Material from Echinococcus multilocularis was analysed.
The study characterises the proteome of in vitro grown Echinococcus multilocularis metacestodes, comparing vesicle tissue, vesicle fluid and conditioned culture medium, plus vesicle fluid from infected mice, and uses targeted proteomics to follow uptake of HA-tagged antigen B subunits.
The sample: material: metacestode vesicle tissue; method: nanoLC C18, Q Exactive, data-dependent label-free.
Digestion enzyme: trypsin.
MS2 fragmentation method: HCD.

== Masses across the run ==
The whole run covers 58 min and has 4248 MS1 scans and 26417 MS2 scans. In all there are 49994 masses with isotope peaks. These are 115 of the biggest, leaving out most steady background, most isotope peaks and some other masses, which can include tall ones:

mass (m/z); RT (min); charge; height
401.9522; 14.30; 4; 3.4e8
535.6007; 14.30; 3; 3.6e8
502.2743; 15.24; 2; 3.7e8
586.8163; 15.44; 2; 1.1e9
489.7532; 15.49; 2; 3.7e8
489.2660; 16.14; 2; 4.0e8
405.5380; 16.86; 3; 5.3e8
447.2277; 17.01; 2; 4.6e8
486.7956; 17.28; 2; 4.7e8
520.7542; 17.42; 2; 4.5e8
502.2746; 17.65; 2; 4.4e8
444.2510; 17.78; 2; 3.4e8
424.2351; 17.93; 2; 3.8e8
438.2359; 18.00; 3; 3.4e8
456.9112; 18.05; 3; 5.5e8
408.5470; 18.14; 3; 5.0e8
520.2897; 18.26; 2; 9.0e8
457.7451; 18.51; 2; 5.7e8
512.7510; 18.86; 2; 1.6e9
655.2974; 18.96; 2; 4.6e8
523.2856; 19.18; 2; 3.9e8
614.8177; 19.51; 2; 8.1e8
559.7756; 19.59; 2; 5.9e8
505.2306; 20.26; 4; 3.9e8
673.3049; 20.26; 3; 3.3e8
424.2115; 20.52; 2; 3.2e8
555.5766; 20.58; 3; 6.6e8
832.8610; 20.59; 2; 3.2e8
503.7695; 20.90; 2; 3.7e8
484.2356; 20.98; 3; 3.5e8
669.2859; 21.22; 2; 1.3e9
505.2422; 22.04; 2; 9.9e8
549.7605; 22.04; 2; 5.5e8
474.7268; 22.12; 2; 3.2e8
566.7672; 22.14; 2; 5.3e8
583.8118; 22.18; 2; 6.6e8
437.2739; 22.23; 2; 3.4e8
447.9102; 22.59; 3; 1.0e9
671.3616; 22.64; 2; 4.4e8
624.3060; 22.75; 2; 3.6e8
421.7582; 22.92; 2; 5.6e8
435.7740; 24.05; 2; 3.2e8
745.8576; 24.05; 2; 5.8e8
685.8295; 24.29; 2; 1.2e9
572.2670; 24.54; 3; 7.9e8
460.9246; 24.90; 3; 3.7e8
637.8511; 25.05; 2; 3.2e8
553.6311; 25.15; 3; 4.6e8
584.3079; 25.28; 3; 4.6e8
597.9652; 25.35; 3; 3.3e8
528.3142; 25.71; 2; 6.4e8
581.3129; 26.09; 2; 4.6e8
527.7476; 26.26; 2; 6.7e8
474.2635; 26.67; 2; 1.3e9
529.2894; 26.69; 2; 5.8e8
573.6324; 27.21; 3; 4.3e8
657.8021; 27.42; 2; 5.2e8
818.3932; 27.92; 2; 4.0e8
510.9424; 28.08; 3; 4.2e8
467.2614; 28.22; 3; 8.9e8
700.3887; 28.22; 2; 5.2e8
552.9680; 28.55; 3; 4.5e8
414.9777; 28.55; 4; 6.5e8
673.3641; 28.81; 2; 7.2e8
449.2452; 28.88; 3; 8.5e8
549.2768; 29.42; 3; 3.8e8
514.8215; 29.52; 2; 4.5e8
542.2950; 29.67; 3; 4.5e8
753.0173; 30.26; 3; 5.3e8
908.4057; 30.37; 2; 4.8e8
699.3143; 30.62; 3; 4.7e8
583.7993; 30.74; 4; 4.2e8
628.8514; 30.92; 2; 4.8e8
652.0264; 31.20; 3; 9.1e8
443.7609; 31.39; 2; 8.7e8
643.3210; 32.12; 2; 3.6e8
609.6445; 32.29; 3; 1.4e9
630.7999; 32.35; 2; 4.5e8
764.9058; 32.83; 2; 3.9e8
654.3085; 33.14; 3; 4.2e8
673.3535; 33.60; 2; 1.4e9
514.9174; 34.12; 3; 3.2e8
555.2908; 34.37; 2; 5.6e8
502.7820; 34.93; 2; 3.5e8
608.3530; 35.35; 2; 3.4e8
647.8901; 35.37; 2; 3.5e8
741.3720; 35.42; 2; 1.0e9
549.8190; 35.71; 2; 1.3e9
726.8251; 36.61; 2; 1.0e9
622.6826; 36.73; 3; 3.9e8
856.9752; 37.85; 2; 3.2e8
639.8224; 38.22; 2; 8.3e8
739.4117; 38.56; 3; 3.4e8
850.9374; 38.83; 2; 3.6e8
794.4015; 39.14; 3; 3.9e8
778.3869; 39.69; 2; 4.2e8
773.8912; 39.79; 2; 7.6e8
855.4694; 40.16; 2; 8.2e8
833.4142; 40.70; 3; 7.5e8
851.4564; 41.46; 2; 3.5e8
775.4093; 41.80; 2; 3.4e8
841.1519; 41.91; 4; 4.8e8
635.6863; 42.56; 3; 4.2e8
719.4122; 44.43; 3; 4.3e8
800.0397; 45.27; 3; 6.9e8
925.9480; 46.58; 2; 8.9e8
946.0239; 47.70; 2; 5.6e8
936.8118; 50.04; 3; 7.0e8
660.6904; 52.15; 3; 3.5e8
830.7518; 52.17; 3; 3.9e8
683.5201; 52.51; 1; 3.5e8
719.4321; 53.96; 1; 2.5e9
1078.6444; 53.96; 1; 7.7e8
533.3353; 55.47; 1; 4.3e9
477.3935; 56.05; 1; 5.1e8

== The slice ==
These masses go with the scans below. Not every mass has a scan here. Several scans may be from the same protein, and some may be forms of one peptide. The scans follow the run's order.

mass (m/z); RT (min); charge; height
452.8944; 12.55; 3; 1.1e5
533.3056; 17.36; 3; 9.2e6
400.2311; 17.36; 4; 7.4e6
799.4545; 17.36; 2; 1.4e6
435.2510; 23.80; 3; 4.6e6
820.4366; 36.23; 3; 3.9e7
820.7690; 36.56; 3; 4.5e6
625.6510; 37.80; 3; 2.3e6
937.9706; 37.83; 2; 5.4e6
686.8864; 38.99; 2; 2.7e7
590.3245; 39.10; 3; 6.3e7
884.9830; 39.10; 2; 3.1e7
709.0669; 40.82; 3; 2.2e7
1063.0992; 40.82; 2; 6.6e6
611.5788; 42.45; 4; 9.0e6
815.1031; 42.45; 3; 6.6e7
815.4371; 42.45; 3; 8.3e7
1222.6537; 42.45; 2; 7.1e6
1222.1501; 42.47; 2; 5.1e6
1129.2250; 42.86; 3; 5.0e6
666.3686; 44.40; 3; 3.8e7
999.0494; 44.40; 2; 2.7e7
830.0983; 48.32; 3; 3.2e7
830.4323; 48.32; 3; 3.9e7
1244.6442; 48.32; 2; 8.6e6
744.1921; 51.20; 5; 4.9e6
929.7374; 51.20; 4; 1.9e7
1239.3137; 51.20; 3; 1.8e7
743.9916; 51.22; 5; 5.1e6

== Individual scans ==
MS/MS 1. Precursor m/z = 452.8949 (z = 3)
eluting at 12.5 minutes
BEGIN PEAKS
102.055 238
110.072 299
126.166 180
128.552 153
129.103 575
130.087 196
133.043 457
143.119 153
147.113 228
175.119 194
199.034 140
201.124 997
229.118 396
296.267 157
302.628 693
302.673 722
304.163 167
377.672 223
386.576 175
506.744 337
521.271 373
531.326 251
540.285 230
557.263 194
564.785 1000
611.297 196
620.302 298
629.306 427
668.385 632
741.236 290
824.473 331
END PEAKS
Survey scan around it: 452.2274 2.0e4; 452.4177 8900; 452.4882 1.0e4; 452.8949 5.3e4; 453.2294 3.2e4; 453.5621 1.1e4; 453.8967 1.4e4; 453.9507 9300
Ion assignments: 147.113 y1 +K, 531.326 y4 +RVE, 668.385 y5 +H, 824.473 y7 +GV, 521.271 y9++ +GC(cam), 564.785 y10++ +S, 629.306 y11++ +E, 229.118 b2 +VE, 129.103 y1-H2O, 130.087 y1-NH3, 620.302 y11-H2O++, 201.124 a2, 102.055 Imm-E, 110.072 Imm-H, 133.043 Imm-C(cam)
Top candidate: VESGC(cam)GVHRVEK
Match probability: 0.99
Source protein: T-complex protein 1 subunit delta (EmuJ_000909400, A0A068YGI4)

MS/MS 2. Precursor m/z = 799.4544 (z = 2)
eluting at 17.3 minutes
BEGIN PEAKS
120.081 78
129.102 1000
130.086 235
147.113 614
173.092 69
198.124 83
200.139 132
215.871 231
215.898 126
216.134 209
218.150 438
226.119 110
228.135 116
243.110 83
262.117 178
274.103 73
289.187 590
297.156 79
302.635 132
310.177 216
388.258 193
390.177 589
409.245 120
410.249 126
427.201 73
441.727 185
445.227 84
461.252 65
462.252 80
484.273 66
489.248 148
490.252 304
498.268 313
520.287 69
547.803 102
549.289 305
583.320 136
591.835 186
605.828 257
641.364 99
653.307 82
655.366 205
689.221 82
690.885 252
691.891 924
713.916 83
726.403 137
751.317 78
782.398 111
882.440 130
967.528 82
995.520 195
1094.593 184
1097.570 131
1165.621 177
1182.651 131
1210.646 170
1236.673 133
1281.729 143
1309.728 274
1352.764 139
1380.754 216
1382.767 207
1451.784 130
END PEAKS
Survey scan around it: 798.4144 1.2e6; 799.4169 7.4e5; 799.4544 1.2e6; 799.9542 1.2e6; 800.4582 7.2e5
Ion assignments: 147.113 y1 +K, 218.150 y2 +A, 289.187 y3 +A, 388.258 y4 +V, 1382.767 y13, 691.891 y13++, 216.134 b2 +SK, 1097.570 b10, 549.289 b10++, 1210.646 b11 +I, 605.828 b11++, 1309.728 b12 +V, 655.366 b12++, 1380.754 b13 +A, 690.885 b13++, 1451.784 b14 +A, 726.403 b14++, 129.102 y1-H2O, 130.086 y1-NH3, 200.139 y2-H2O, 198.124 b2-H2O, 1281.729 a12, 1352.764 a13, 226.119 internal-PQ, 228.135 internal-NI, 297.156 internal-PQA
Top candidate: SKPQAIRDSNIVAAK
Match probability: 0.90
Source protein: T-complex protein 1 subunit delta (EmuJ_000909400, A0A068YGI4)

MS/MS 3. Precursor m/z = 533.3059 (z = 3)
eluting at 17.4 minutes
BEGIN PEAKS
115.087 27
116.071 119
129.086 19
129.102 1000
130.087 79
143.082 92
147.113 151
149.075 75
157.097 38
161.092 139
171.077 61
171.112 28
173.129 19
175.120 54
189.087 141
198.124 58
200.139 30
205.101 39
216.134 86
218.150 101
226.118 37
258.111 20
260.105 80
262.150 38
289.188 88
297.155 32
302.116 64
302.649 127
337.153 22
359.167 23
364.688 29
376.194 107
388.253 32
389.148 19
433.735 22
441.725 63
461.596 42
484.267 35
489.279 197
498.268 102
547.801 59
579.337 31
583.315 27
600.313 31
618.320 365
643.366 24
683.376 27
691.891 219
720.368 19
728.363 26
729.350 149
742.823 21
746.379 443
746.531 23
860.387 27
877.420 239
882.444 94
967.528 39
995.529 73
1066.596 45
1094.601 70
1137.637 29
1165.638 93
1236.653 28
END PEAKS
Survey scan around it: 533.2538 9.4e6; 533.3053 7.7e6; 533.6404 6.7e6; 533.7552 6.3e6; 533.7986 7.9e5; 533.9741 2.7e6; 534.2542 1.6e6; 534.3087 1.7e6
The same neutral mass as scan 2, in a different charge state and at about the same time. Shared peaks include that scan's b2, y1, y2, y3, y4 and y13++.
Ion assignments: 147.113 y1 +K, 218.150 y2 +A, 289.188 y3 +A, 388.253 y4 +V, 579.337 y11++, 643.366 y12++ +Q, 691.891 y13++ +P, 461.596 y13+++, 216.134 b2 +SK, 157.097 b3++ +P, 129.102 y1-H2O, 130.087 y1-NH3, 200.139 y2-H2O, 683.376 y13-NH3++, 198.124 b2-H2O
Top candidate: SKPQAIRDSNIVAAK
Match probability: 0.99
Source protein: T-complex protein 1 subunit delta (EmuJ_000909400, A0A068YGI4)
Probable co-eluting peptide: STMQELNSR (2+), giving 175.120 y1, 189.087 b2, 262.150 y2, 376.194 y3, 489.279 y4, 618.320 y5, 746.379 y6, 877.420 y7

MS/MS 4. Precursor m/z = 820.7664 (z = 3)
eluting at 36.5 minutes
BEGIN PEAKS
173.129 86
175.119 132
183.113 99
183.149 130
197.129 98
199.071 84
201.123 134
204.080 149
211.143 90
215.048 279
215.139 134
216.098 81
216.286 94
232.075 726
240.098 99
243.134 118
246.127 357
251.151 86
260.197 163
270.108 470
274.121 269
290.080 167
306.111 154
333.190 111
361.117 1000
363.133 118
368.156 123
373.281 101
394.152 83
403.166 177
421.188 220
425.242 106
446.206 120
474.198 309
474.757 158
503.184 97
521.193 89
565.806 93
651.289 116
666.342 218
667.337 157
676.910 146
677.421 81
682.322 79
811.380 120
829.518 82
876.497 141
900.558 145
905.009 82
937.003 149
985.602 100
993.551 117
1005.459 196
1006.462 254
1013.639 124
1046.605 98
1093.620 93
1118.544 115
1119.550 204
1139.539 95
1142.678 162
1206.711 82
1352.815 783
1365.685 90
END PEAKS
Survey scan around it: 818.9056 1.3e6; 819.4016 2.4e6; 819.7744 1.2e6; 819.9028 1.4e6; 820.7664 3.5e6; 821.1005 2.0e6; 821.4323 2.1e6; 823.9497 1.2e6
Ion assignments: 260.197 y2 +LK, 373.281 y3 +L, 829.518 y7, 900.558 y8 +A, 1013.639 y9 +L, 1142.678 y10 +E, 1352.815 y12 +PI, 676.910 y12++, 937.003 y17++, 993.551 y18++ +I, 232.075 b2 +AC(cam), 361.117 b3 +E, 474.198 b4 +I, 905.009 y17-CH4SO++, 204.080 a2, 446.206 a4, 306.111 internal-SAM(ox), 363.133 internal-M(ox)SQ, 403.166 internal-C(cam)EI
Top candidate: AC(cam)EIISAM(ox)SQPIELANKDVLLK picked at isotope +1
Match probability: 0.99
Source protein: T-complex protein 1 subunit delta (EmuJ_000909400, A0A068YGI4)

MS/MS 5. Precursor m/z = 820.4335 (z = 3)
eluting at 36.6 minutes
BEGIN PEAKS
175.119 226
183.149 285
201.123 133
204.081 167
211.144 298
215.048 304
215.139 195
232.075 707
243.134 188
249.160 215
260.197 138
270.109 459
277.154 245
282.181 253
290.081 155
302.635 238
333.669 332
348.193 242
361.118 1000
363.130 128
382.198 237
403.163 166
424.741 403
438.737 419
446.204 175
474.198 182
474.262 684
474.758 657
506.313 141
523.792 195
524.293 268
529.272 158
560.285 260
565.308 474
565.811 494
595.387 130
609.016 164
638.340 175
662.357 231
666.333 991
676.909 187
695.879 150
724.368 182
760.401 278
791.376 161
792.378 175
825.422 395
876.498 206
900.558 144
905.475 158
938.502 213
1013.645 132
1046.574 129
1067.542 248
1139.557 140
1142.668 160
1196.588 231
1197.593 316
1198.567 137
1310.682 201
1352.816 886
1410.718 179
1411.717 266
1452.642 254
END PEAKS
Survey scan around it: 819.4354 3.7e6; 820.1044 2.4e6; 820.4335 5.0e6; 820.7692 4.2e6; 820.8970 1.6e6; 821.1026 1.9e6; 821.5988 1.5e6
Ion assignments: 260.197 y2 +LK, 900.558 y8, 1013.645 y9 +L, 1142.668 y10 +E, 1352.816 y12 +PI, 676.909 y12++, 232.075 b2 +AC(cam), 361.118 b3 +E, 474.198 b4 +I, 204.081 a2, 446.204 a4, 403.163 internal-C(cam)EI
Top candidate: AC(cam)EIISAM(ox)SQPIELANKDVLLK
Match probability: 0.90
Source protein: T-complex protein 1 subunit delta (EmuJ_000909400, A0A068YGI4)
Probable co-eluting peptide: GRDTVHPLAVTLEELYNGSTRK (3+), giving 529.272 b5, 662.357 y6, 666.333 b6, 825.422 y7, 938.502 y8, 1046.574 b10, 1067.542 y9, 1196.588 y10, 1410.718 y12

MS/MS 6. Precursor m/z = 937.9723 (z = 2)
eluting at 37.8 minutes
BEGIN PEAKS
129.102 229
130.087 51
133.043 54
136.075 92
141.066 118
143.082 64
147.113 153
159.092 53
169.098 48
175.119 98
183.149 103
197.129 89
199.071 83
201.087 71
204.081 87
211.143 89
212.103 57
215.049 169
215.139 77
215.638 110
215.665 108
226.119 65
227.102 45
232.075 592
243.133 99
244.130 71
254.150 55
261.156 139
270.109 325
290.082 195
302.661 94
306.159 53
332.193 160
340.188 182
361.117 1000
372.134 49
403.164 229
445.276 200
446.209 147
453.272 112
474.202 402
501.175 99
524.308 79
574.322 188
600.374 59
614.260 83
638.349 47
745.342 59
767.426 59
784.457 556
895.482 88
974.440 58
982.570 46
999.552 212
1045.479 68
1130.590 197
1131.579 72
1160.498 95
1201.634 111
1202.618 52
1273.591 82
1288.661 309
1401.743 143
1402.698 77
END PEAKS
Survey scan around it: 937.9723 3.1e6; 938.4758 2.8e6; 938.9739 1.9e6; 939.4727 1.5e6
Relative to scan 5, the neutral mass is about 584.35 Da lighter. Recurring here: scan 5's b2, b3 and b4.
Ion assignments: 147.113 y1 +K, 261.156 y2 +N, 332.193 y3 +A, 445.276 y4 +L, 574.322 y5 +E, 784.457 y7 +PI, 999.552 y9 +SQ, 1130.590 y10 +M, 1201.634 y11 +A, 1288.661 y12 +S, 1401.743 y13 +I, 232.075 b2 +AC(cam), 361.117 b3 +E, 474.202 b4 +I, 129.102 y1-H2O, 130.087 y1-NH3, 244.130 y2-NH3, 767.426 y7-NH3, 895.482 y8-NH3, 204.081 a2, 446.209 a4, 183.149 internal-PI-CO, 211.143 internal-PI, 215.139 internal-EI-CO, 226.119 internal-QP, 243.133 internal-EI, 290.082 internal-C(cam)E, 340.188 internal-PIE, 403.164 internal-C(cam)EI, 453.272 internal-PIEL, 524.308 internal-PIELA, 638.349 internal-PIELAN, 133.043 Imm-C(cam)
Top candidate: AC(cam)EIISAMSQPIELANK
Match probability: 0.99
Source protein: T-complex protein 1 subunit delta (EmuJ_000909400, A0A068YGI4)

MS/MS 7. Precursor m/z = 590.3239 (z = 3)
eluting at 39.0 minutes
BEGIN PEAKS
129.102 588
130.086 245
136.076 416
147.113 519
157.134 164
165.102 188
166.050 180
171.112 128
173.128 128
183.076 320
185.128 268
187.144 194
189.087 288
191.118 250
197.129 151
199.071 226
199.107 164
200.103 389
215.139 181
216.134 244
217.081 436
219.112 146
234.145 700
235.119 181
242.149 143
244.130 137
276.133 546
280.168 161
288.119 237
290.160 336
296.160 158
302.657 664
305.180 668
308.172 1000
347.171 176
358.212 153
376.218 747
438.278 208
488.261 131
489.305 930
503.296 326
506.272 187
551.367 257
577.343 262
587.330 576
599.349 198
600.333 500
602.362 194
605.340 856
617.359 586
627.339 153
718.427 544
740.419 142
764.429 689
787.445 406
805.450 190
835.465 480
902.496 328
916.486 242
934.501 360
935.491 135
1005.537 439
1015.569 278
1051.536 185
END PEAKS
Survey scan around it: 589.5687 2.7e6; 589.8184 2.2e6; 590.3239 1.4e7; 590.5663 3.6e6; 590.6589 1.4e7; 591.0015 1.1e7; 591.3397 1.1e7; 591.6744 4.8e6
Ion assignments: 147.113 y1 +K, 234.145 y2 +S, 305.180 y3 +A, 376.218 y4 +A, 489.305 y5 +L, 617.359 y6 +Q, 764.429 y7 +F, 835.465 y8 +A, 1051.536 y10 +SE, 171.112 b2 +GL, 308.172 b3 +H, 506.272 b5 +PT, 605.340 b6 +V, 718.427 b7 +I, 805.450 b8 +S, 934.501 b9 +E, 1005.537 b10 +A, 129.102 y1-H2O, 130.086 y1-NH3, 216.134 y2-H2O, 358.212 y4-H2O, 599.349 y6-H2O, 600.333 y6-NH3, 290.160 b3-H2O, 488.261 b5-H2O, 587.330 b6-H2O, 787.445 b8-H2O, 916.486 b9-H2O, 577.343 a6, 157.134 internal-LA-CO, 185.128 internal-LA, 189.087 internal-SE-CO, 191.118 internal-AF-CO, 199.071 internal-SE-H2O, 199.107 internal-PT, 217.081 internal-SE, 219.112 internal-AF, 235.119 internal-HP, 242.149 internal-QL, 276.133 internal-FQ, 288.119 internal-SEA, 347.171 internal-AFQ
Top candidate: GLHPTVISEAFQLAASK
Match probability: 0.99
Source protein: T-complex protein 1 subunit delta (EmuJ_000909400, A0A068YGI4)

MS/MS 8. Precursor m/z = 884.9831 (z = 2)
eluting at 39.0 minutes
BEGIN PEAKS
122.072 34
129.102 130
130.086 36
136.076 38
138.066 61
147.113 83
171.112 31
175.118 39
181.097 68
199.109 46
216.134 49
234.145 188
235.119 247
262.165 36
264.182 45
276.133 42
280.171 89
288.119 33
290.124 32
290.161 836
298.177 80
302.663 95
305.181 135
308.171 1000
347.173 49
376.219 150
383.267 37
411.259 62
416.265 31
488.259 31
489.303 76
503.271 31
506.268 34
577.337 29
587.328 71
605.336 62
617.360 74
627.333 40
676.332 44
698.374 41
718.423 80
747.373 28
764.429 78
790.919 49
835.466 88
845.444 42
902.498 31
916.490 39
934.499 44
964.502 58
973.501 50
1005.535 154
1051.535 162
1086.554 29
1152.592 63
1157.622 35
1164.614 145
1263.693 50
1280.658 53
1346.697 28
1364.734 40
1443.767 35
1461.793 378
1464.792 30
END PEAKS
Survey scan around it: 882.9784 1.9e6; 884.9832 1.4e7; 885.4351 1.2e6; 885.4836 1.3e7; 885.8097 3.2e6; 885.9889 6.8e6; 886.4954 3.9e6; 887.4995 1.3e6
The same neutral mass as scan 7, in a different charge state and at about the same time. The peaks in common include that scan's y2, y3, y4, y5, y6, y7, y8 and y10.
Ion assignments: 147.113 y1 +K, 234.145 y2 +S, 305.181 y3 +A, 376.219 y4 +A, 489.303 y5 +L, 617.360 y6 +Q, 764.429 y7 +F, 835.466 y8 +A, 964.502 y9 +E, 1051.535 y10 +S, 1164.614 y11 +I, 1263.693 y12 +V, 1364.734 y13 +T, 1461.793 y14 +P, 171.112 b2 +GL, 308.171 b3 +H, 506.268 b5 +PT, 605.336 b6 +V, 718.423 b7 +I, 934.499 b9 +SE, 1005.535 b10 +A, 503.271 b10++, 1152.592 b11 +F, 1280.658 b12 +Q, 1464.792 b14 +LA, 129.102 y1-H2O, 130.086 y1-NH3, 216.134 y2-H2O, 790.919 y15-H2O++, 290.161 b3-H2O, 488.259 b5-H2O, 587.328 b6-H2O, 916.490 b9-H2O, 181.097 internal-PT-H2O, 199.109 internal-PT, 235.119 internal-HP, 276.133 internal-FQ, 288.119 internal-SEA, 298.177 internal-PTV, 347.173 internal-AFQ, 411.259 internal-PTVI, 627.333 internal-PTVISE
Top candidate: GLHPTVISEAFQLAASK
Match probability: 0.99
Source protein: T-complex protein 1 subunit delta (EmuJ_000909400, A0A068YGI4)

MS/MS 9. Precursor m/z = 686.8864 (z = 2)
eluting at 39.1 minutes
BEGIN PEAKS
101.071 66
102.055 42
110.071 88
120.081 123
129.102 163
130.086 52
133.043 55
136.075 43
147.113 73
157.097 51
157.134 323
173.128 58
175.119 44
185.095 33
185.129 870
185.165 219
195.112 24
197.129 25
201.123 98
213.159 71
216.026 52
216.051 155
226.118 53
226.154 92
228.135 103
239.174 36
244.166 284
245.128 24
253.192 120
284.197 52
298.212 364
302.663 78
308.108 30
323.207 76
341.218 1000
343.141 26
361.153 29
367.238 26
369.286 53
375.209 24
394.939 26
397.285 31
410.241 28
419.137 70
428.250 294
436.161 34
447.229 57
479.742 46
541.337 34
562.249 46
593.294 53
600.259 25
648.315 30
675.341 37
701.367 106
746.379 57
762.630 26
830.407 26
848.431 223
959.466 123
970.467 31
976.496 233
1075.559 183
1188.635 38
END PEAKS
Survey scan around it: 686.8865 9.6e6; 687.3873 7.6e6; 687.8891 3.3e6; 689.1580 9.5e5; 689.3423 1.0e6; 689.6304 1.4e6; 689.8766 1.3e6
Ion assignments: 147.113 y1 +K, 244.166 y2 +P, 341.218 y3 +P, 428.250 y4 +S, 541.337 y5 +I, 701.367 y6 +C(cam), 848.431 y7 +F, 976.496 y8 +Q, 1075.559 y9 +V, 1188.635 y10 +L, 185.129 b2 +IA, 298.212 b3 +L, 397.285 b4 +V, 129.102 y1-H2O, 130.086 y1-NH3, 226.154 y2-H2O, 323.207 y3-H2O, 410.241 y4-H2O, 959.466 y8-NH3, 479.742 y8-H2O++, 157.134 a2, 369.286 a4, 173.128 internal-IS-CO, 185.165 internal-LV-CO, 195.112 internal-PP, 201.123 internal-IS, 213.159 internal-LV, 228.135 internal-VQ, 284.197 internal-ALV, 308.108 internal-FC(cam), 343.141 internal-C(cam)IS-H2O, 361.153 internal-C(cam)IS, 101.071 Imm-Q, 120.081 Imm-F, 133.043 Imm-C(cam)
Top candidate: IALVQFC(cam)ISPPK
Match probability: 0.99
Source protein: T-complex protein 1 subunit delta (EmuJ_000909400, A0A068YGI4)

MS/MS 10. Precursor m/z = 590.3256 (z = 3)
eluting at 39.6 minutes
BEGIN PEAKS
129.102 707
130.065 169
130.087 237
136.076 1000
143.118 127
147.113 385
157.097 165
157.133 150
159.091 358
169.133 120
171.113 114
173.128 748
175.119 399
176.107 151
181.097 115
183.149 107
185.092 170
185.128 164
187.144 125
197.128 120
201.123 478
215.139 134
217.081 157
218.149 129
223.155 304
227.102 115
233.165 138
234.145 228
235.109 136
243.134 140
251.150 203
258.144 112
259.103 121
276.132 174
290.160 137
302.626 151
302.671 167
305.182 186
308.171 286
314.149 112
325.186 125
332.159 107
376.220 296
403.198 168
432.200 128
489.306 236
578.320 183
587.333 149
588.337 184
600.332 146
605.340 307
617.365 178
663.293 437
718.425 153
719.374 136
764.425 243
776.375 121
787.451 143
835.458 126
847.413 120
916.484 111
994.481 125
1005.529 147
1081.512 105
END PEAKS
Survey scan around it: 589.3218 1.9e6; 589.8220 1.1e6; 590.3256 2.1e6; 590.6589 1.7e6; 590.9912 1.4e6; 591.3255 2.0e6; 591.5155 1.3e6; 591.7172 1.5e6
The same neutral mass as scan 8, at another charge. Recurring here: scan 8's y1, y2, y3, y4, y5, y6, y7 and y8.
Ion assignments: 147.113 y1 +K, 234.145 y2 +S, 305.182 y3 +A, 376.220 y4 +A, 489.306 y5 +L, 617.365 y6 +Q, 764.425 y7 +F, 835.458 y8 +A, 171.113 b2 +GL, 308.171 b3 +H, 605.340 b6 +PTV, 718.425 b7 +I, 1005.529 b10 +SEA, 129.102 y1-H2O, 130.087 y1-NH3, 600.332 y6-NH3, 290.160 b3-H2O, 587.333 b6-H2O, 787.451 b8-H2O, 916.484 b9-H2O, 143.118 a2
Top candidate: GLHPTVISEAFQLAASK
Match probability: 0.99
Source protein: T-complex protein 1 subunit delta (EmuJ_000909400, A0A068YGI4)

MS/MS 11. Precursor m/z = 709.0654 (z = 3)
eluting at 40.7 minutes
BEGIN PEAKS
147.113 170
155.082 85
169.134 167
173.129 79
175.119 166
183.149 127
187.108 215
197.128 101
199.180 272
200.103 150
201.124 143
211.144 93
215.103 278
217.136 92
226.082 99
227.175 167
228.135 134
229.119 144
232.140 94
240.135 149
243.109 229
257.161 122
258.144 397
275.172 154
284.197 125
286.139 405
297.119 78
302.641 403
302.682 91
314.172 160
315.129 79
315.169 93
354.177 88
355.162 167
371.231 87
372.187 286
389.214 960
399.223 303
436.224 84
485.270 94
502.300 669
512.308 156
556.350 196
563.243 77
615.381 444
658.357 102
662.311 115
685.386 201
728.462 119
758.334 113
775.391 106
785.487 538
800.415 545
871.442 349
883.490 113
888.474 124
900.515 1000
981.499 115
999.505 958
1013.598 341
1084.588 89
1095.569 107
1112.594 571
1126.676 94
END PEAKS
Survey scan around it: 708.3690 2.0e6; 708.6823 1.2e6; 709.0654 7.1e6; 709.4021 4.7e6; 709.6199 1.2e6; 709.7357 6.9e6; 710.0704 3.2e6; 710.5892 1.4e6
Ion assignments: 147.113 y1 +K, 275.172 y2 +Q, 389.214 y3 +N, 502.300 y4 +L, 615.381 y5 +L, 728.462 y6 +L, 785.487 y7 +G, 900.515 y8 +D, 1013.598 y9 +I, 1126.676 y10 +L, 556.350 b6, 685.386 b7 +E, 800.415 b8 +D, 871.442 b9 +A, 436.224 b9++, 999.505 b10 +Q, 1112.594 b11 +L, 257.161 y2-H2O, 258.144 y2-NH3, 372.187 y3-NH3, 485.270 y4-NH3, 883.490 y8-NH3, 981.499 b10-H2O, 1095.569 b11-NH3, 173.129 internal-TV-CO, 199.180 internal-LI-CO, 200.103 internal-AQ, 201.124 internal-TV, 227.175 internal-LI, 228.135 internal-LN, 229.119 internal-VE, 243.109 internal-NQ, 284.197 internal-GLL, 286.139 internal-IDG, 315.129 internal-DAQ, 399.223 internal-LIDG
Top candidate: KLGGTVEDAQLIDGLLLNQK
Match probability: 0.99
Source protein: T-complex protein 1 subunit delta (EmuJ_000909400, A0A068YGI4)

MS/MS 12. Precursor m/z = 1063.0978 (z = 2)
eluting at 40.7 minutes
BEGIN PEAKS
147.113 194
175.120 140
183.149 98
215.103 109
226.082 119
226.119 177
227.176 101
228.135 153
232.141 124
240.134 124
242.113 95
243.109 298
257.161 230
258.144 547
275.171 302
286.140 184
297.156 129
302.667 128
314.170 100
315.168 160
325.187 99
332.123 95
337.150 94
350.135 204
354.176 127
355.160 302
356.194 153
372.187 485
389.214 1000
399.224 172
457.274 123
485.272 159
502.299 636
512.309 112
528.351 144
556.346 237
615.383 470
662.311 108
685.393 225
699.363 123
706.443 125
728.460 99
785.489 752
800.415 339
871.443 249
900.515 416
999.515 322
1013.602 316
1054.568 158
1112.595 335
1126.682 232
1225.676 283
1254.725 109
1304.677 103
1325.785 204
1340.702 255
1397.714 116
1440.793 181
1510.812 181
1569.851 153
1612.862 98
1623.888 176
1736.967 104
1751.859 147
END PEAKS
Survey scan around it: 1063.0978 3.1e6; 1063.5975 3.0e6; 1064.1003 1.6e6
The same neutral mass as scan 11, at another charge and at about the same time. Recurring here: that scan's y3, y4, y5, y6, y7, y8, y9 and y10.
Ion assignments: 147.113 y1 +K, 275.171 y2 +Q, 389.214 y3 +N, 502.299 y4 +L, 615.383 y5 +L, 728.460 y6 +L, 785.489 y7 +G, 900.515 y8 +D, 1013.602 y9 +I, 1126.682 y10 +L, 1254.725 y11 +Q, 1325.785 y12 +A, 1440.793 y13 +D, 1569.851 y14 +E, 457.274 b5, 556.346 b6 +V, 685.393 b7 +E, 800.415 b8 +D, 871.443 b9 +A, 999.515 b10 +Q, 1112.595 b11 +L, 1225.676 b12 +I, 1340.702 b13 +D, 1397.714 b14 +G, 699.363 b14++, 1510.812 b15 +L, 1623.888 b16 +L, 1736.967 b17 +L, 257.161 y2-H2O, 258.144 y2-NH3, 372.187 y3-NH3, 485.272 y4-NH3, 528.351 a6, 227.176 internal-LI, 228.135 internal-LN, 243.109 internal-NQ, 286.140 internal-IDG, 315.168 internal-GGTV, 356.194 internal-LNQ, 399.224 internal-LIDG
Top candidate: KLGGTVEDAQLIDGLLLNQK
Match probability: 0.99
Source protein: T-complex protein 1 subunit delta (EmuJ_000909400, A0A068YGI4)

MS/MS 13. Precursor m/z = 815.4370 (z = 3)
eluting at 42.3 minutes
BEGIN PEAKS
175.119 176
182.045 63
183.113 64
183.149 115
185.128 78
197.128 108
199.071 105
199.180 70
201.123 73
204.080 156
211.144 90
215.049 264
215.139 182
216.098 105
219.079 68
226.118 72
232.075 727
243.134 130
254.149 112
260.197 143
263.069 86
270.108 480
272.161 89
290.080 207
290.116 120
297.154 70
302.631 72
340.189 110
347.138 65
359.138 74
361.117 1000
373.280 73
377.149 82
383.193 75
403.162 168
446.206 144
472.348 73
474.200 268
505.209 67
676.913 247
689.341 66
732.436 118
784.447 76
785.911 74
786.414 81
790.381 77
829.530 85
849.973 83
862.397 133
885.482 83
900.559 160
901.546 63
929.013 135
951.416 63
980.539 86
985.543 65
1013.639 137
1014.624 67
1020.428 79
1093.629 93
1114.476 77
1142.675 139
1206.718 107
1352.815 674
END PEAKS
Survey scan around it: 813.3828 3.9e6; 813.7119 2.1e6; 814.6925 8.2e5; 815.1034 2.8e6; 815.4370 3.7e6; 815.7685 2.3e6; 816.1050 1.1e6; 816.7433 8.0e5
Ion assignments: 260.197 y2 +LK, 373.280 y3 +L, 472.348 y4 +V, 829.530 y7 +NKD, 900.559 y8 +A, 1013.639 y9 +L, 1142.675 y10 +E, 1352.815 y12 +PI, 676.913 y12++, 784.447 y14++ +SQ, 849.973 y15++ +M, 885.482 y16++ +A, 929.013 y17++ +S, 985.543 y18++ +I, 232.075 b2 +AC(cam), 361.117 b3 +E, 474.200 b4 +I, 732.436 y13-NH3++, 204.080 a2, 446.206 a4, 183.113 internal-IS-H2O, 183.149 internal-PI-CO, 185.128 internal-LA, 201.123 internal-IS, 211.144 internal-PI, 215.139 internal-EI-CO, 216.098 internal-SQ, 219.079 internal-MS, 226.118 internal-QP, 243.134 internal-EI, 254.149 internal-ISA-H2O, 272.161 internal-ISA, 290.080 internal-C(cam)E, 290.116 internal-SAM, 340.189 internal-PIE, 347.138 internal-MSQ, 377.149 internal-SAMS, 403.162 internal-C(cam)EI
Top candidate: AC(cam)EIISAMSQPIELANKDVLLK picked at isotope +1
Match probability: 0.99
Source protein: T-complex protein 1 subunit delta (EmuJ_000909400, A0A068YGI4)

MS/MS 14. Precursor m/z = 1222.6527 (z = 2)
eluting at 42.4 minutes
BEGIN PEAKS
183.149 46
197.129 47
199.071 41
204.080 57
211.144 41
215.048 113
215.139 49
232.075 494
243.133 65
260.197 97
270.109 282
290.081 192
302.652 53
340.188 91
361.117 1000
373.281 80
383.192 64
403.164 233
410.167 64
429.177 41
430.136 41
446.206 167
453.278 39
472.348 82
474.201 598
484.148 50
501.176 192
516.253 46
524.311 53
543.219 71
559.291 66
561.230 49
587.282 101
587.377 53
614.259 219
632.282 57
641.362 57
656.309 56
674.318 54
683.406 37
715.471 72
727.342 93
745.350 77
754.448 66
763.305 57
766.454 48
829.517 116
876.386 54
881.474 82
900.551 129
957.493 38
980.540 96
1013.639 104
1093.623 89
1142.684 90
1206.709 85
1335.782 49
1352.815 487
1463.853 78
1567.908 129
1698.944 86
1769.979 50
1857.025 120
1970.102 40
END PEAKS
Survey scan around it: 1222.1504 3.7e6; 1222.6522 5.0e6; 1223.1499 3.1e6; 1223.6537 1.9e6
Ion assignments: 260.197 y2 +LK, 373.281 y3 +L, 472.348 y4 +V, 587.377 y5 +D, 715.471 y6 +K, 829.517 y7 +N, 900.551 y8 +A, 1013.639 y9 +L, 1142.684 y10 +E, 1352.815 y12 +PI, 1567.908 y14 +SQ, 1698.944 y15 +M, 1769.979 y16 +A, 1857.025 y17 +S, 1970.102 y18 +I, 232.075 b2 +AC(cam), 361.117 b3 +E, 474.201 b4 +I, 587.282 b5 +I, 674.318 b6 +S, 745.350 b7 +A, 1335.782 y12-NH3, 1463.853 y13-NH3, 656.309 b6-H2O, 727.342 b7-H2O, 204.080 a2, 446.206 a4, 559.291 a5, 183.149 internal-PI-CO, 211.144 internal-PI, 215.139 internal-EI-CO, 243.133 internal-EI, 290.081 internal-C(cam)E, 340.188 internal-PIE, 403.164 internal-C(cam)EI, 524.311 internal-PIELA
Top candidate: AC(cam)EIISAMSQPIELANKDVLLK picked at isotope +1
Match probability: 0.99
Source protein: T-complex protein 1 subunit delta (EmuJ_000909400, A0A068YGI4)

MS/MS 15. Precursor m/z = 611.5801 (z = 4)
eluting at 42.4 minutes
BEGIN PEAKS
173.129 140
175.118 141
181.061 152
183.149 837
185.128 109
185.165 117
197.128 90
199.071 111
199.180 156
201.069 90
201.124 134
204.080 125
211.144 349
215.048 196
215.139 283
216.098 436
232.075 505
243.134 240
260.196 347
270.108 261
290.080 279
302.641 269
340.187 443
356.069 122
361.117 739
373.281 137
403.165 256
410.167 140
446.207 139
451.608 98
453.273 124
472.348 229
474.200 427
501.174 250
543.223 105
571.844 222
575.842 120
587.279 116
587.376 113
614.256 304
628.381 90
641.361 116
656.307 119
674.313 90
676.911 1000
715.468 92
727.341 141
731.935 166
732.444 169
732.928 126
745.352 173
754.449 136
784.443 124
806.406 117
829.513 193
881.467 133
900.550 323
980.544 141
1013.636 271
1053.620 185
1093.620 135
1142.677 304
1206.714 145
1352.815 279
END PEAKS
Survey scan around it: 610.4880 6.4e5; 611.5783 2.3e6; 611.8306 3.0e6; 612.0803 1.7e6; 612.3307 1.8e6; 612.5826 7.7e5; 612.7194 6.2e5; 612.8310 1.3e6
Compared with scan 5, this peptide measures about 15.99 Da lighter. Recurring here: scan 5's b3, b4, y2, y8, y9, y10, y12 and y12++.
Ion assignments: 260.196 y2 +LK, 373.281 y3 +L, 472.348 y4 +V, 587.376 y5 +D, 715.468 y6 +K, 829.513 y7 +N, 900.550 y8 +A, 1013.636 y9 +L, 1142.677 y10 +E, 571.844 y10++, 628.381 y11++ +I, 1352.815 y12 +P, 676.911 y12++, 451.608 y12+++, 232.075 b2 +AC(cam), 361.117 b3 +E, 474.200 b4 +I, 587.279 b5 +I, 674.313 b6 +S, 745.352 b7 +A, 731.935 y13-H2O++, 656.307 b6-H2O, 727.341 b7-H2O, 204.080 a2, 446.207 a4, 173.129 internal-IS-CO, 183.149 internal-PI-CO, 185.128 internal-LA, 201.124 internal-IS, 211.144 internal-PI, 215.139 internal-EI-CO, 216.098 internal-SQ, 243.134 internal-EI, 290.080 internal-C(cam)E, 340.187 internal-PIE, 403.165 internal-C(cam)EI, 453.273 internal-PIEL
Top candidate: AC(cam)EIISAMSQPIELANKDVLLK
Match probability: 0.99
Source protein: T-complex protein 1 subunit delta (EmuJ_000909400, A0A068YGI4)

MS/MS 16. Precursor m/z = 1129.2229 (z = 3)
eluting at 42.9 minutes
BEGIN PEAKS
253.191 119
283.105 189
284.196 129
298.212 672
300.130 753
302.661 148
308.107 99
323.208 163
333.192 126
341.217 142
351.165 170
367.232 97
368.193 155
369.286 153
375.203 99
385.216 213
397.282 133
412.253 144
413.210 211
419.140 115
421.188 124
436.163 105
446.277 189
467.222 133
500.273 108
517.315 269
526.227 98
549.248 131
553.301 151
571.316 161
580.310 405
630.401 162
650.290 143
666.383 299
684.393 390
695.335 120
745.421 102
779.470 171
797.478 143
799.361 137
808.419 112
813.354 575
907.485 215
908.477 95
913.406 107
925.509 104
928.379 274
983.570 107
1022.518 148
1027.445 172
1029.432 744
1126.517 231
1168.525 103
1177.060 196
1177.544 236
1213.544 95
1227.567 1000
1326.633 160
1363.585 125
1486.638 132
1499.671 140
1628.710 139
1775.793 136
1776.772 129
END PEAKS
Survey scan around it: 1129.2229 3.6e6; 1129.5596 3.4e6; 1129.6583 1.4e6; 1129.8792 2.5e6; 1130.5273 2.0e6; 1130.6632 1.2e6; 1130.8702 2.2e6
Ion assignments: 421.188 y3 +MDR, 549.248 y4 +Q, 650.290 y5 +T, 813.354 y6 +Y, 928.379 y7 +D, 1029.432 y8 +T, 1227.567 y10 +VV, 1326.633 y11 +V, 1177.060 y20++, 298.212 b3 +IAL, 397.282 b4 +V, 1168.525 y20-NH3++, 369.286 a4, 284.196 internal-ALV, 323.208 internal-PPK, 341.217 internal-LVQ, 375.203 internal-VQF, 412.253 internal-ALVQ, 436.163 internal-QFC(cam)
Top candidate: IALVQFC(cam)ISPPKTDMENNVVVTDYTQMDR picked at isotope +1
Match probability: 0.75
Lower-ranked matches: IALVQFC(cam)ISPPKTDMEN(deam)NVVVTDYTQMDR (prob. 0.05); IALVQFC(cam)ISPPKTDMENN(deam)VVVTDYTQMDR (prob. 0.05)
The extra dalton could be deamidation or an isotope peak.
Source protein: T-complex protein 1 subunit delta (EmuJ_000909400, A0A068YGI4)

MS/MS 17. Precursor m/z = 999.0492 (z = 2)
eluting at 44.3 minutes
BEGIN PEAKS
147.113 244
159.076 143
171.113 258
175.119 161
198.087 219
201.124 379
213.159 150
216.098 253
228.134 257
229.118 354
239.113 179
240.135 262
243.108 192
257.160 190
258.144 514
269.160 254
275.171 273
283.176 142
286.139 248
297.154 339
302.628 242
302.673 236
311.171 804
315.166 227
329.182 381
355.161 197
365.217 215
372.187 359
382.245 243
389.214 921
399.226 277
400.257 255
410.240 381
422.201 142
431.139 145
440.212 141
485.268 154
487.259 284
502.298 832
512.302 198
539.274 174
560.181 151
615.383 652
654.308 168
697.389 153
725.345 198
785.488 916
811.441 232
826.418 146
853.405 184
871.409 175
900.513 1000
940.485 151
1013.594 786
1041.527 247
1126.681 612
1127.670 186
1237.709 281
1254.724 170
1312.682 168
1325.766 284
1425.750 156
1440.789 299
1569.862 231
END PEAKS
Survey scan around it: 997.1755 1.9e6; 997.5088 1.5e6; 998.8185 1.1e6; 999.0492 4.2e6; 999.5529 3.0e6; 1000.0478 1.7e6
Against scan 11, this peptide measures about 128.09 Da lighter. Shared peaks include that scan's y2, y3, y4, y5, y7, y8, y9 and y10. Moved by the same mass: scan 11's b10 to 871.409 (b9 here).
Ion assignments: 147.113 y1 +K, 275.171 y2 +Q, 389.214 y3 +N, 502.298 y4 +L, 615.383 y5 +L, 785.488 y7 +GL, 900.513 y8 +D, 1013.594 y9 +I, 1126.681 y10 +L, 1325.766 y12 +AQ, 1440.789 y13 +D, 1569.862 y14 +E, 171.113 b2 +LG, 228.134 b3 +G, 329.182 b4 +T, 871.409 b9, 257.160 y2-H2O, 258.144 y2-NH3, 372.187 y3-NH3, 485.268 y4-NH3, 1237.709 y11-NH3, 311.171 b4-H2O, 410.240 b5-H2O, 654.308 b7-H2O, 725.345 b8-H2O, 853.405 b9-H2O, 159.076 internal-GT, 198.087 internal-GGT-H2O, 201.124 internal-TV, 216.098 internal-GGT, 229.118 internal-VE, 243.108 internal-NQ, 286.139 internal-IDG, 315.166 internal-GGTV, 399.226 internal-LIDG
Top candidate: LGGTVEDAQLIDGLLLNQK
Match probability: 0.99
Source protein: T-complex protein 1 subunit delta (EmuJ_000909400, A0A068YGI4)

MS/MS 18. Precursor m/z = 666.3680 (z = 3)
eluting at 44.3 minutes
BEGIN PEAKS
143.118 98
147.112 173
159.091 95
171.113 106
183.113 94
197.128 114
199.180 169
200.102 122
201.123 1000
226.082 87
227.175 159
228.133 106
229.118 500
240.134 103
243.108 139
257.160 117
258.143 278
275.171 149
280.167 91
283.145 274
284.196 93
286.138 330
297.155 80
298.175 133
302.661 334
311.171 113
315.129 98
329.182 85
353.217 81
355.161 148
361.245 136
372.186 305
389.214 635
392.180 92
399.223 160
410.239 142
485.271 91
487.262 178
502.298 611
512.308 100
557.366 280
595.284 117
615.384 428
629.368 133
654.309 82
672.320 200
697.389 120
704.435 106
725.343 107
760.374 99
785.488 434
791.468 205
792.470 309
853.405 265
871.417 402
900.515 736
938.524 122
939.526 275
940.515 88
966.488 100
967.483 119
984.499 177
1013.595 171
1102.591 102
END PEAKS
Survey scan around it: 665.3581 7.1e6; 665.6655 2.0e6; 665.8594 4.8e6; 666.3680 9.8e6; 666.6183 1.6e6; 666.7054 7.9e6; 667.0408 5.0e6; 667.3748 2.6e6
The same neutral mass as scan 17, in a different charge state and at about the same time. Recurring here: scan 17's y1, y2, y3, y4, y5, y7, y8 and y9.
Ion assignments: 147.112 y1 +K, 275.171 y2 +Q, 389.214 y3 +N, 502.298 y4 +L, 615.384 y5 +L, 785.488 y7 +GL, 900.515 y8 +D, 1013.595 y9 +I, 171.113 b2 +LG, 228.133 b3 +G, 329.182 b4 +T, 672.320 b7 +VED, 871.417 b9 +AQ, 984.499 b10 +L, 257.160 y2-H2O, 258.143 y2-NH3, 372.186 y3-NH3, 485.271 y4-NH3, 311.171 b4-H2O, 410.239 b5-H2O, 654.309 b7-H2O, 725.343 b8-H2O, 853.405 b9-H2O, 966.488 b10-H2O, 143.118 a2, 183.113 internal-TV-H2O, 199.180 internal-LI-CO, 200.102 internal-AQ, 201.123 internal-TV, 227.175 internal-LI, 243.108 internal-NQ, 284.196 internal-GLL, 286.138 internal-IDG, 315.129 internal-DAQ, 399.223 internal-LIDG, 967.483 b10-H2O iso1
Top candidate: LGGTVEDAQLIDGLLLNQK
Match probability: 0.99
Source protein: T-complex protein 1 subunit delta (EmuJ_000909400, A0A068YGI4)
Probable co-eluting peptide: DIYFSFPVTIK (2+), giving 229.118 b2, 361.245 y3, 392.180 b3, 557.366 y5, 704.435 y6, 791.468 y7

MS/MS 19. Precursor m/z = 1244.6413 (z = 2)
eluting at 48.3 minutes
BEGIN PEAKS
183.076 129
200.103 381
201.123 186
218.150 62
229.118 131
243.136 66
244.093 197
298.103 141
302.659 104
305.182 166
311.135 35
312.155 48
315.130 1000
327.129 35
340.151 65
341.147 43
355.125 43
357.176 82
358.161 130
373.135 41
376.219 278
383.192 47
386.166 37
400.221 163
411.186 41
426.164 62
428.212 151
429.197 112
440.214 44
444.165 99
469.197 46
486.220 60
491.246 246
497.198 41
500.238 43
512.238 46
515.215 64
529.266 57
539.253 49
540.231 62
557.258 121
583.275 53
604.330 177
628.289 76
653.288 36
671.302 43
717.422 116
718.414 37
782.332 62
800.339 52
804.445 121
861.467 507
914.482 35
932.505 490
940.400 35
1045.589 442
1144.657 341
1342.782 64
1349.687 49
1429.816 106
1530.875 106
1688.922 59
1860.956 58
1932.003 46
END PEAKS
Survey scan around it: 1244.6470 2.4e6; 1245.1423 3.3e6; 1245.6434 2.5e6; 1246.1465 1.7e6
Ion assignments: 218.150 y2 +AK, 305.182 y3 +S, 376.219 y4 +A, 491.246 y5 +D, 604.330 y6 +L, 717.422 y7 +L, 804.445 y8 +S, 861.467 y9 +G, 932.505 y10 +A, 1045.589 y11 +L, 1144.657 y12 +V, 1342.782 y14 +VV, 1429.816 y15 +S, 1530.875 y16 +T, 1688.922 y18 +GT, 1932.003 y21 +AGD, 200.103 b2 +AQ, 315.130 b3 +D, 428.212 b4 +I, 557.258 b5 +E, 628.289 b6 +A, 800.339 b8 +GD, 201.123 y2-NH3, 914.482 y10-H2O, 183.076 b2-NH3, 298.103 b3-NH3, 411.186 b4-NH3, 539.253 b5-H2O, 540.231 b5-NH3, 782.332 b8-H2O, 940.400 b10-H2O, 400.221 a4, 229.118 internal-DI, 243.136 internal-IE, 244.093 internal-QD, 340.151 internal-DIE-H2O, 357.176 internal-QDI, 358.161 internal-DIE, 373.135 internal-EAGD, 429.197 internal-DIEA, 486.220 internal-QDIE
Top candidate: AQDIEAGDGTTSVVVLAGSLLDASAK
Match probability: 0.99
Source protein: T-complex protein 1 subunit delta (EmuJ_000909400, A0A068YGI4)

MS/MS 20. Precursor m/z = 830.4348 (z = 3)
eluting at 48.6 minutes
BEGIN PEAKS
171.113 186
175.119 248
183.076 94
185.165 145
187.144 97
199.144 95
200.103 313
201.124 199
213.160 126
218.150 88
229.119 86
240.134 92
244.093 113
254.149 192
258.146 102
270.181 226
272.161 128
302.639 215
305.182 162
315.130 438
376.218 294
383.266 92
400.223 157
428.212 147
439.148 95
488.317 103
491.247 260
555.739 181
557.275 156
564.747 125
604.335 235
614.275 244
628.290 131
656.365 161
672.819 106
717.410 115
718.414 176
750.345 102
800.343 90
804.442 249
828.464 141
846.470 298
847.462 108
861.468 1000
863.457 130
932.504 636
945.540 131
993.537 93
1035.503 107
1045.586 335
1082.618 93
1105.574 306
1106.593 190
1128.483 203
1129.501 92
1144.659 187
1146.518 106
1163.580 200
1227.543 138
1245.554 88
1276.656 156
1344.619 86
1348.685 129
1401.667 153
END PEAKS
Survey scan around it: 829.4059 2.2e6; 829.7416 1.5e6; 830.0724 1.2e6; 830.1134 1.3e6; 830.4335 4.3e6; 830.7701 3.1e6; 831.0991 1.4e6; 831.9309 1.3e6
Ion assignments: 218.150 y2 +AK, 305.182 y3 +S, 376.218 y4 +A, 491.247 y5 +D, 604.335 y6 +L, 717.410 y7 +L, 804.442 y8 +S, 861.468 y9 +G, 932.504 y10 +A, 1045.586 y11 +L, 1144.659 y12 +V, 200.103 b2 +AQ, 315.130 b3 +D, 428.212 b4 +I, 628.290 b6 +EA, 800.343 b8 +GD, 1245.554 b13, 1344.619 b14 +V, 201.124 y2-NH3, 183.076 b2-NH3, 1128.483 b12-H2O, 1227.543 b13-H2O, 185.165 internal-VL-CO, 199.144 internal-VV, 213.160 internal-VL, 229.119 internal-DI, 240.134 internal-GSL-H2O, 244.093 internal-QD, 258.146 internal-GSL, 383.266 internal-VVLA, 718.414 y7 iso1
Top candidate: AQDIEAGDGTTSVVVLAGSLLDASAK picked at isotope +1
Match probability: 0.99
Source protein: T-complex protein 1 subunit delta (EmuJ_000909400, A0A068YGI4)

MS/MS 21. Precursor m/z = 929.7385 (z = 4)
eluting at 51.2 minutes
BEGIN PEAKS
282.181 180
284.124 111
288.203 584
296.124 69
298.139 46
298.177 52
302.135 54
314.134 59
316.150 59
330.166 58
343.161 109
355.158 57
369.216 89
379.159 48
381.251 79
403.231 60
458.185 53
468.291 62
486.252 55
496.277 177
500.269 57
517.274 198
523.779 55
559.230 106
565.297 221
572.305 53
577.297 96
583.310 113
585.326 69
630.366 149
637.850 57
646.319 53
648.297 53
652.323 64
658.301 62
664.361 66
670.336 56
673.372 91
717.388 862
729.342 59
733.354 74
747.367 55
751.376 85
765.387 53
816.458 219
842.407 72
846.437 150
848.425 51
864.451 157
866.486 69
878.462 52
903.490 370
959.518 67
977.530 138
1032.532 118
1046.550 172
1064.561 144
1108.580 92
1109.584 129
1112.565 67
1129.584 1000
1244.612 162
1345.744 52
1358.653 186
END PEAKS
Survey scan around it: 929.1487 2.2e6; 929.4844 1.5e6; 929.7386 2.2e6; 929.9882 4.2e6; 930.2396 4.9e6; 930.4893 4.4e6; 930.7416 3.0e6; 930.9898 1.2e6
Ion assignments: 288.203 y2 +IR, 403.231 y3 +D, 517.274 y4 +N, 717.388 y6 +SL, 816.458 y7 +V, 903.490 y8 +S, 1032.532 y9 +E, 1129.584 y10 +P, 565.297 y10++, 1244.612 y11 +D, 1358.653 y12 +N, 577.297 b5, 864.451 b8 +SSI, 977.530 b9 +L, 1064.561 b10 +S, 1345.744 b13 +PIA, 1112.565 y10-NH3, 646.319 b6-H2O, 733.354 b7-H2O, 846.437 b8-H2O, 959.518 b9-H2O, 1046.550 b10-H2O, 282.181 internal-PIA, 284.124 internal-VDS-H2O, 296.124 internal-PES-H2O, 298.139 internal-VTD-H2O, 298.177 internal-LSP, 302.135 internal-VDS, 314.134 internal-PES, 316.150 internal-VTD, 330.166 internal-TDL, 343.161 internal-DLN, 369.216 internal-SPIA, 379.159 internal-SQY, 381.251 internal-PIAV, 458.185 internal-DLND, 496.277 internal-PIAVD, 583.310 internal-PIAVDS
Top candidate: VVSQYSSILSPIAVDSVLAVTDLNDPESVSLNDIR
Match probability: 0.99
Source protein: T-complex protein 1 subunit delta (EmuJ_000909400, A0A068YGI4)

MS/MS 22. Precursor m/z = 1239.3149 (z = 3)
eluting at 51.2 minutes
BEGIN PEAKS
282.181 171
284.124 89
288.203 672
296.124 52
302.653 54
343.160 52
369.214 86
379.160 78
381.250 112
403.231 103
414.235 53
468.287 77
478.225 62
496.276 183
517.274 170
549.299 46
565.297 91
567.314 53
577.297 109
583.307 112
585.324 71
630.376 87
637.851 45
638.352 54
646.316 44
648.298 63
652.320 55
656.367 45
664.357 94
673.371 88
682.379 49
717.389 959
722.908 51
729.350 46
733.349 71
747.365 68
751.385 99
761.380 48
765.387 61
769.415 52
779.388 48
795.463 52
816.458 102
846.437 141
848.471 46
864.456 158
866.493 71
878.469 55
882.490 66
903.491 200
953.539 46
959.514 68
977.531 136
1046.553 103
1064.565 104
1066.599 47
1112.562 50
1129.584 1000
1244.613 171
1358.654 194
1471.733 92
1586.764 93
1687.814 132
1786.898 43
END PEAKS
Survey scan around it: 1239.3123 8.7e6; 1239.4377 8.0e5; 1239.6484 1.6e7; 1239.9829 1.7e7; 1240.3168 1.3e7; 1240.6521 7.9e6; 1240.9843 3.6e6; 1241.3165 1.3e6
The same neutral mass as scan 21, in a different charge state and at about the same time. The peaks in common include that scan's y4, y6, y7, y8, y10, y10++, y11 and y12.
Ion assignments: 288.203 y2 +IR, 403.231 y3 +D, 517.274 y4 +N, 717.389 y6 +SL, 816.458 y7 +V, 903.491 y8 +S, 1129.584 y10 +PE, 565.297 y10++, 1244.613 y11 +D, 1358.654 y12 +N, 1471.733 y13 +L, 1586.764 y14 +D, 1687.814 y15 +T, 1786.898 y16 +V, 414.235 b4, 577.297 b5 +Y, 977.531 b9, 1064.565 b10 +S, 1112.562 y10-NH3, 646.316 b6-H2O, 733.349 b7-H2O, 846.437 b8-H2O, 959.514 b9-H2O, 1046.553 b10-H2O, 282.181 internal-PIA, 343.160 internal-DLN, 369.214 internal-SPIA, 379.160 internal-SQY, 381.250 internal-PIAV, 496.276 internal-PIAVD, 583.307 internal-PIAVDS
Top candidate: VVSQYSSILSPIAVDSVLAVTDLNDPESVSLNDIR
Match probability: 0.99
Source protein: T-complex protein 1 subunit delta (EmuJ_000909400, A0A068YGI4)

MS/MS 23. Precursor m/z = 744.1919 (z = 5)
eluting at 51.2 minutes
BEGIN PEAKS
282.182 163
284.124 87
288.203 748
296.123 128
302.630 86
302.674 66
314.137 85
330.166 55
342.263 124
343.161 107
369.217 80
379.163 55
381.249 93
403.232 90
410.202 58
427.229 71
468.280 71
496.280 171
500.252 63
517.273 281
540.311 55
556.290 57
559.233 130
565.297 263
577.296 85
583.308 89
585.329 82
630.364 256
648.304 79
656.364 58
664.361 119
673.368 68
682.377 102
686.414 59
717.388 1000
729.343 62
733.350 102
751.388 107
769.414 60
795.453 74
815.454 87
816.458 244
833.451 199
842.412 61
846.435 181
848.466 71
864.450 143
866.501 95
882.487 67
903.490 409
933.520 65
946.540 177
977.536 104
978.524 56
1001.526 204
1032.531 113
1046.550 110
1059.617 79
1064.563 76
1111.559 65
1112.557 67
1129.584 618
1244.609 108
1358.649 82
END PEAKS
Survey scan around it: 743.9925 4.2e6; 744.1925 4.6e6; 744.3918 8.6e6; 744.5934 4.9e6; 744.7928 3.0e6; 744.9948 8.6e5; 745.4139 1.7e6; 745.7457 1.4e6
Ion assignments: 288.203 y2 +IR, 403.232 y3 +D, 517.273 y4 +N, 630.364 y5 +L, 717.388 y6 +S, 816.458 y7 +V, 903.490 y8 +S, 1032.531 y9 +E, 1129.584 y10 +P, 565.297 y10++, 1244.609 y11 +D, 1358.649 y12 +N, 577.296 b5, 864.450 b8 +SSI, 977.536 b9 +L, 1064.563 b10 +S, 500.252 y4-NH3, 1112.557 y10-NH3, 556.290 y10-H2O++, 733.350 b7-H2O, 846.435 b8-H2O, 1046.550 b10-H2O, 282.182 internal-PIA, 296.123 internal-PES-H2O, 314.137 internal-PES, 330.166 internal-TDL, 343.161 internal-DLN, 369.217 internal-SPIA, 379.163 internal-SQY, 381.249 internal-PIAV, 496.280 internal-PIAVD, 583.308 internal-PIAVDS
Top candidate: VVSQYSSILSPIAVDSVLAVTDLNDPESVSLNDIR picked at isotope +1
Match probability: 0.90
Source protein: T-complex protein 1 subunit delta (EmuJ_000909400, A0A068YGI4)

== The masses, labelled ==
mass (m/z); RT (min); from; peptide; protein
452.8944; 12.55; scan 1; VESGC(cam)GVHRVEK; T-complex protein 1 subunit delta (A0A068YGI4)
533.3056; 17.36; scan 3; SKPQAIRDSNIVAAK; T-complex protein 1 subunit delta (A0A068YGI4)
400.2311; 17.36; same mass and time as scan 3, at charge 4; SKPQAIRDSNIVAAK; T-complex protein 1 subunit delta (A0A068YGI4)
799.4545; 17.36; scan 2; SKPQAIRDSNIVAAK; T-complex protein 1 subunit delta (A0A068YGI4)
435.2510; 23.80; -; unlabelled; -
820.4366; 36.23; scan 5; AC(cam)EIISAM(ox)SQPIELANKDVLLK; T-complex protein 1 subunit delta (A0A068YGI4)
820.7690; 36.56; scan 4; AC(cam)EIISAM(ox)SQPIELANKDVLLK picked at isotope +1; T-complex protein 1 subunit delta (A0A068YGI4)
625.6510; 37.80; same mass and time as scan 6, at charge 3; AC(cam)EIISAMSQPIELANK; T-complex protein 1 subunit delta (A0A068YGI4)
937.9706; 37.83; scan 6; AC(cam)EIISAMSQPIELANK; T-complex protein 1 subunit delta (A0A068YGI4)
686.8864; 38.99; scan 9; IALVQFC(cam)ISPPK; T-complex protein 1 subunit delta (A0A068YGI4)
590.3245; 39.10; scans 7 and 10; GLHPTVISEAFQLAASK; T-complex protein 1 subunit delta (A0A068YGI4)
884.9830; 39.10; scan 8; GLHPTVISEAFQLAASK; T-complex protein 1 subunit delta (A0A068YGI4)
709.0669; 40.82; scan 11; KLGGTVEDAQLIDGLLLNQK; T-complex protein 1 subunit delta (A0A068YGI4)
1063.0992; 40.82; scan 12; KLGGTVEDAQLIDGLLLNQK; T-complex protein 1 subunit delta (A0A068YGI4)
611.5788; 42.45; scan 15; AC(cam)EIISAMSQPIELANKDVLLK; T-complex protein 1 subunit delta (A0A068YGI4)
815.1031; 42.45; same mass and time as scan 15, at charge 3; AC(cam)EIISAMSQPIELANKDVLLK; T-complex protein 1 subunit delta (A0A068YGI4)
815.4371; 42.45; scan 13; AC(cam)EIISAMSQPIELANKDVLLK picked at isotope +1; T-complex protein 1 subunit delta (A0A068YGI4)
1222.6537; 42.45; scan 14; AC(cam)EIISAMSQPIELANKDVLLK picked at isotope +1; T-complex protein 1 subunit delta (A0A068YGI4)
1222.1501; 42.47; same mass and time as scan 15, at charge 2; AC(cam)EIISAMSQPIELANKDVLLK; T-complex protein 1 subunit delta (A0A068YGI4)
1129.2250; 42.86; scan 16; IALVQFC(cam)ISPPKTDMENNVVVTDYTQMDR picked at isotope +1 (uncertain); T-complex protein 1 subunit delta (A0A068YGI4)
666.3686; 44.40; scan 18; LGGTVEDAQLIDGLLLNQK; T-complex protein 1 subunit delta (A0A068YGI4)
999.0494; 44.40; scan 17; LGGTVEDAQLIDGLLLNQK; T-complex protein 1 subunit delta (A0A068YGI4)
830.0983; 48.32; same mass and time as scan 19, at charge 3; AQDIEAGDGTTSVVVLAGSLLDASAK; T-complex protein 1 subunit delta (A0A068YGI4)
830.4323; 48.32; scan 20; AQDIEAGDGTTSVVVLAGSLLDASAK picked at isotope +1; T-complex protein 1 subunit delta (A0A068YGI4)
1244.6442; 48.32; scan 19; AQDIEAGDGTTSVVVLAGSLLDASAK; T-complex protein 1 subunit delta (A0A068YGI4)
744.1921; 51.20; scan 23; VVSQYSSILSPIAVDSVLAVTDLNDPESVSLNDIR picked at isotope +1; T-complex protein 1 subunit delta (A0A068YGI4)
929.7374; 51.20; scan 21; VVSQYSSILSPIAVDSVLAVTDLNDPESVSLNDIR; T-complex protein 1 subunit delta (A0A068YGI4)
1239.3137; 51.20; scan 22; VVSQYSSILSPIAVDSVLAVTDLNDPESVSLNDIR; T-complex protein 1 subunit delta (A0A068YGI4)
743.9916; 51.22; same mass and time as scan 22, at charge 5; VVSQYSSILSPIAVDSVLAVTDLNDPESVSLNDIR; T-complex protein 1 subunit delta (A0A068YGI4)

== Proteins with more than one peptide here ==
- Scans 1, 2, 3, 4, 5, 6, 7, 8, 9, 10, 11, 12, 13, 14, 15, 16, 17, 18, 19, 20, 21, 22 and 23: 11 peptides of T-complex protein 1 subunit delta (EmuJ_000909400, A0A068YGI4). These scans cover residues 16-30, 85-110, 115-153, 163-197, 201-232 and 235-263 of its 529 residues.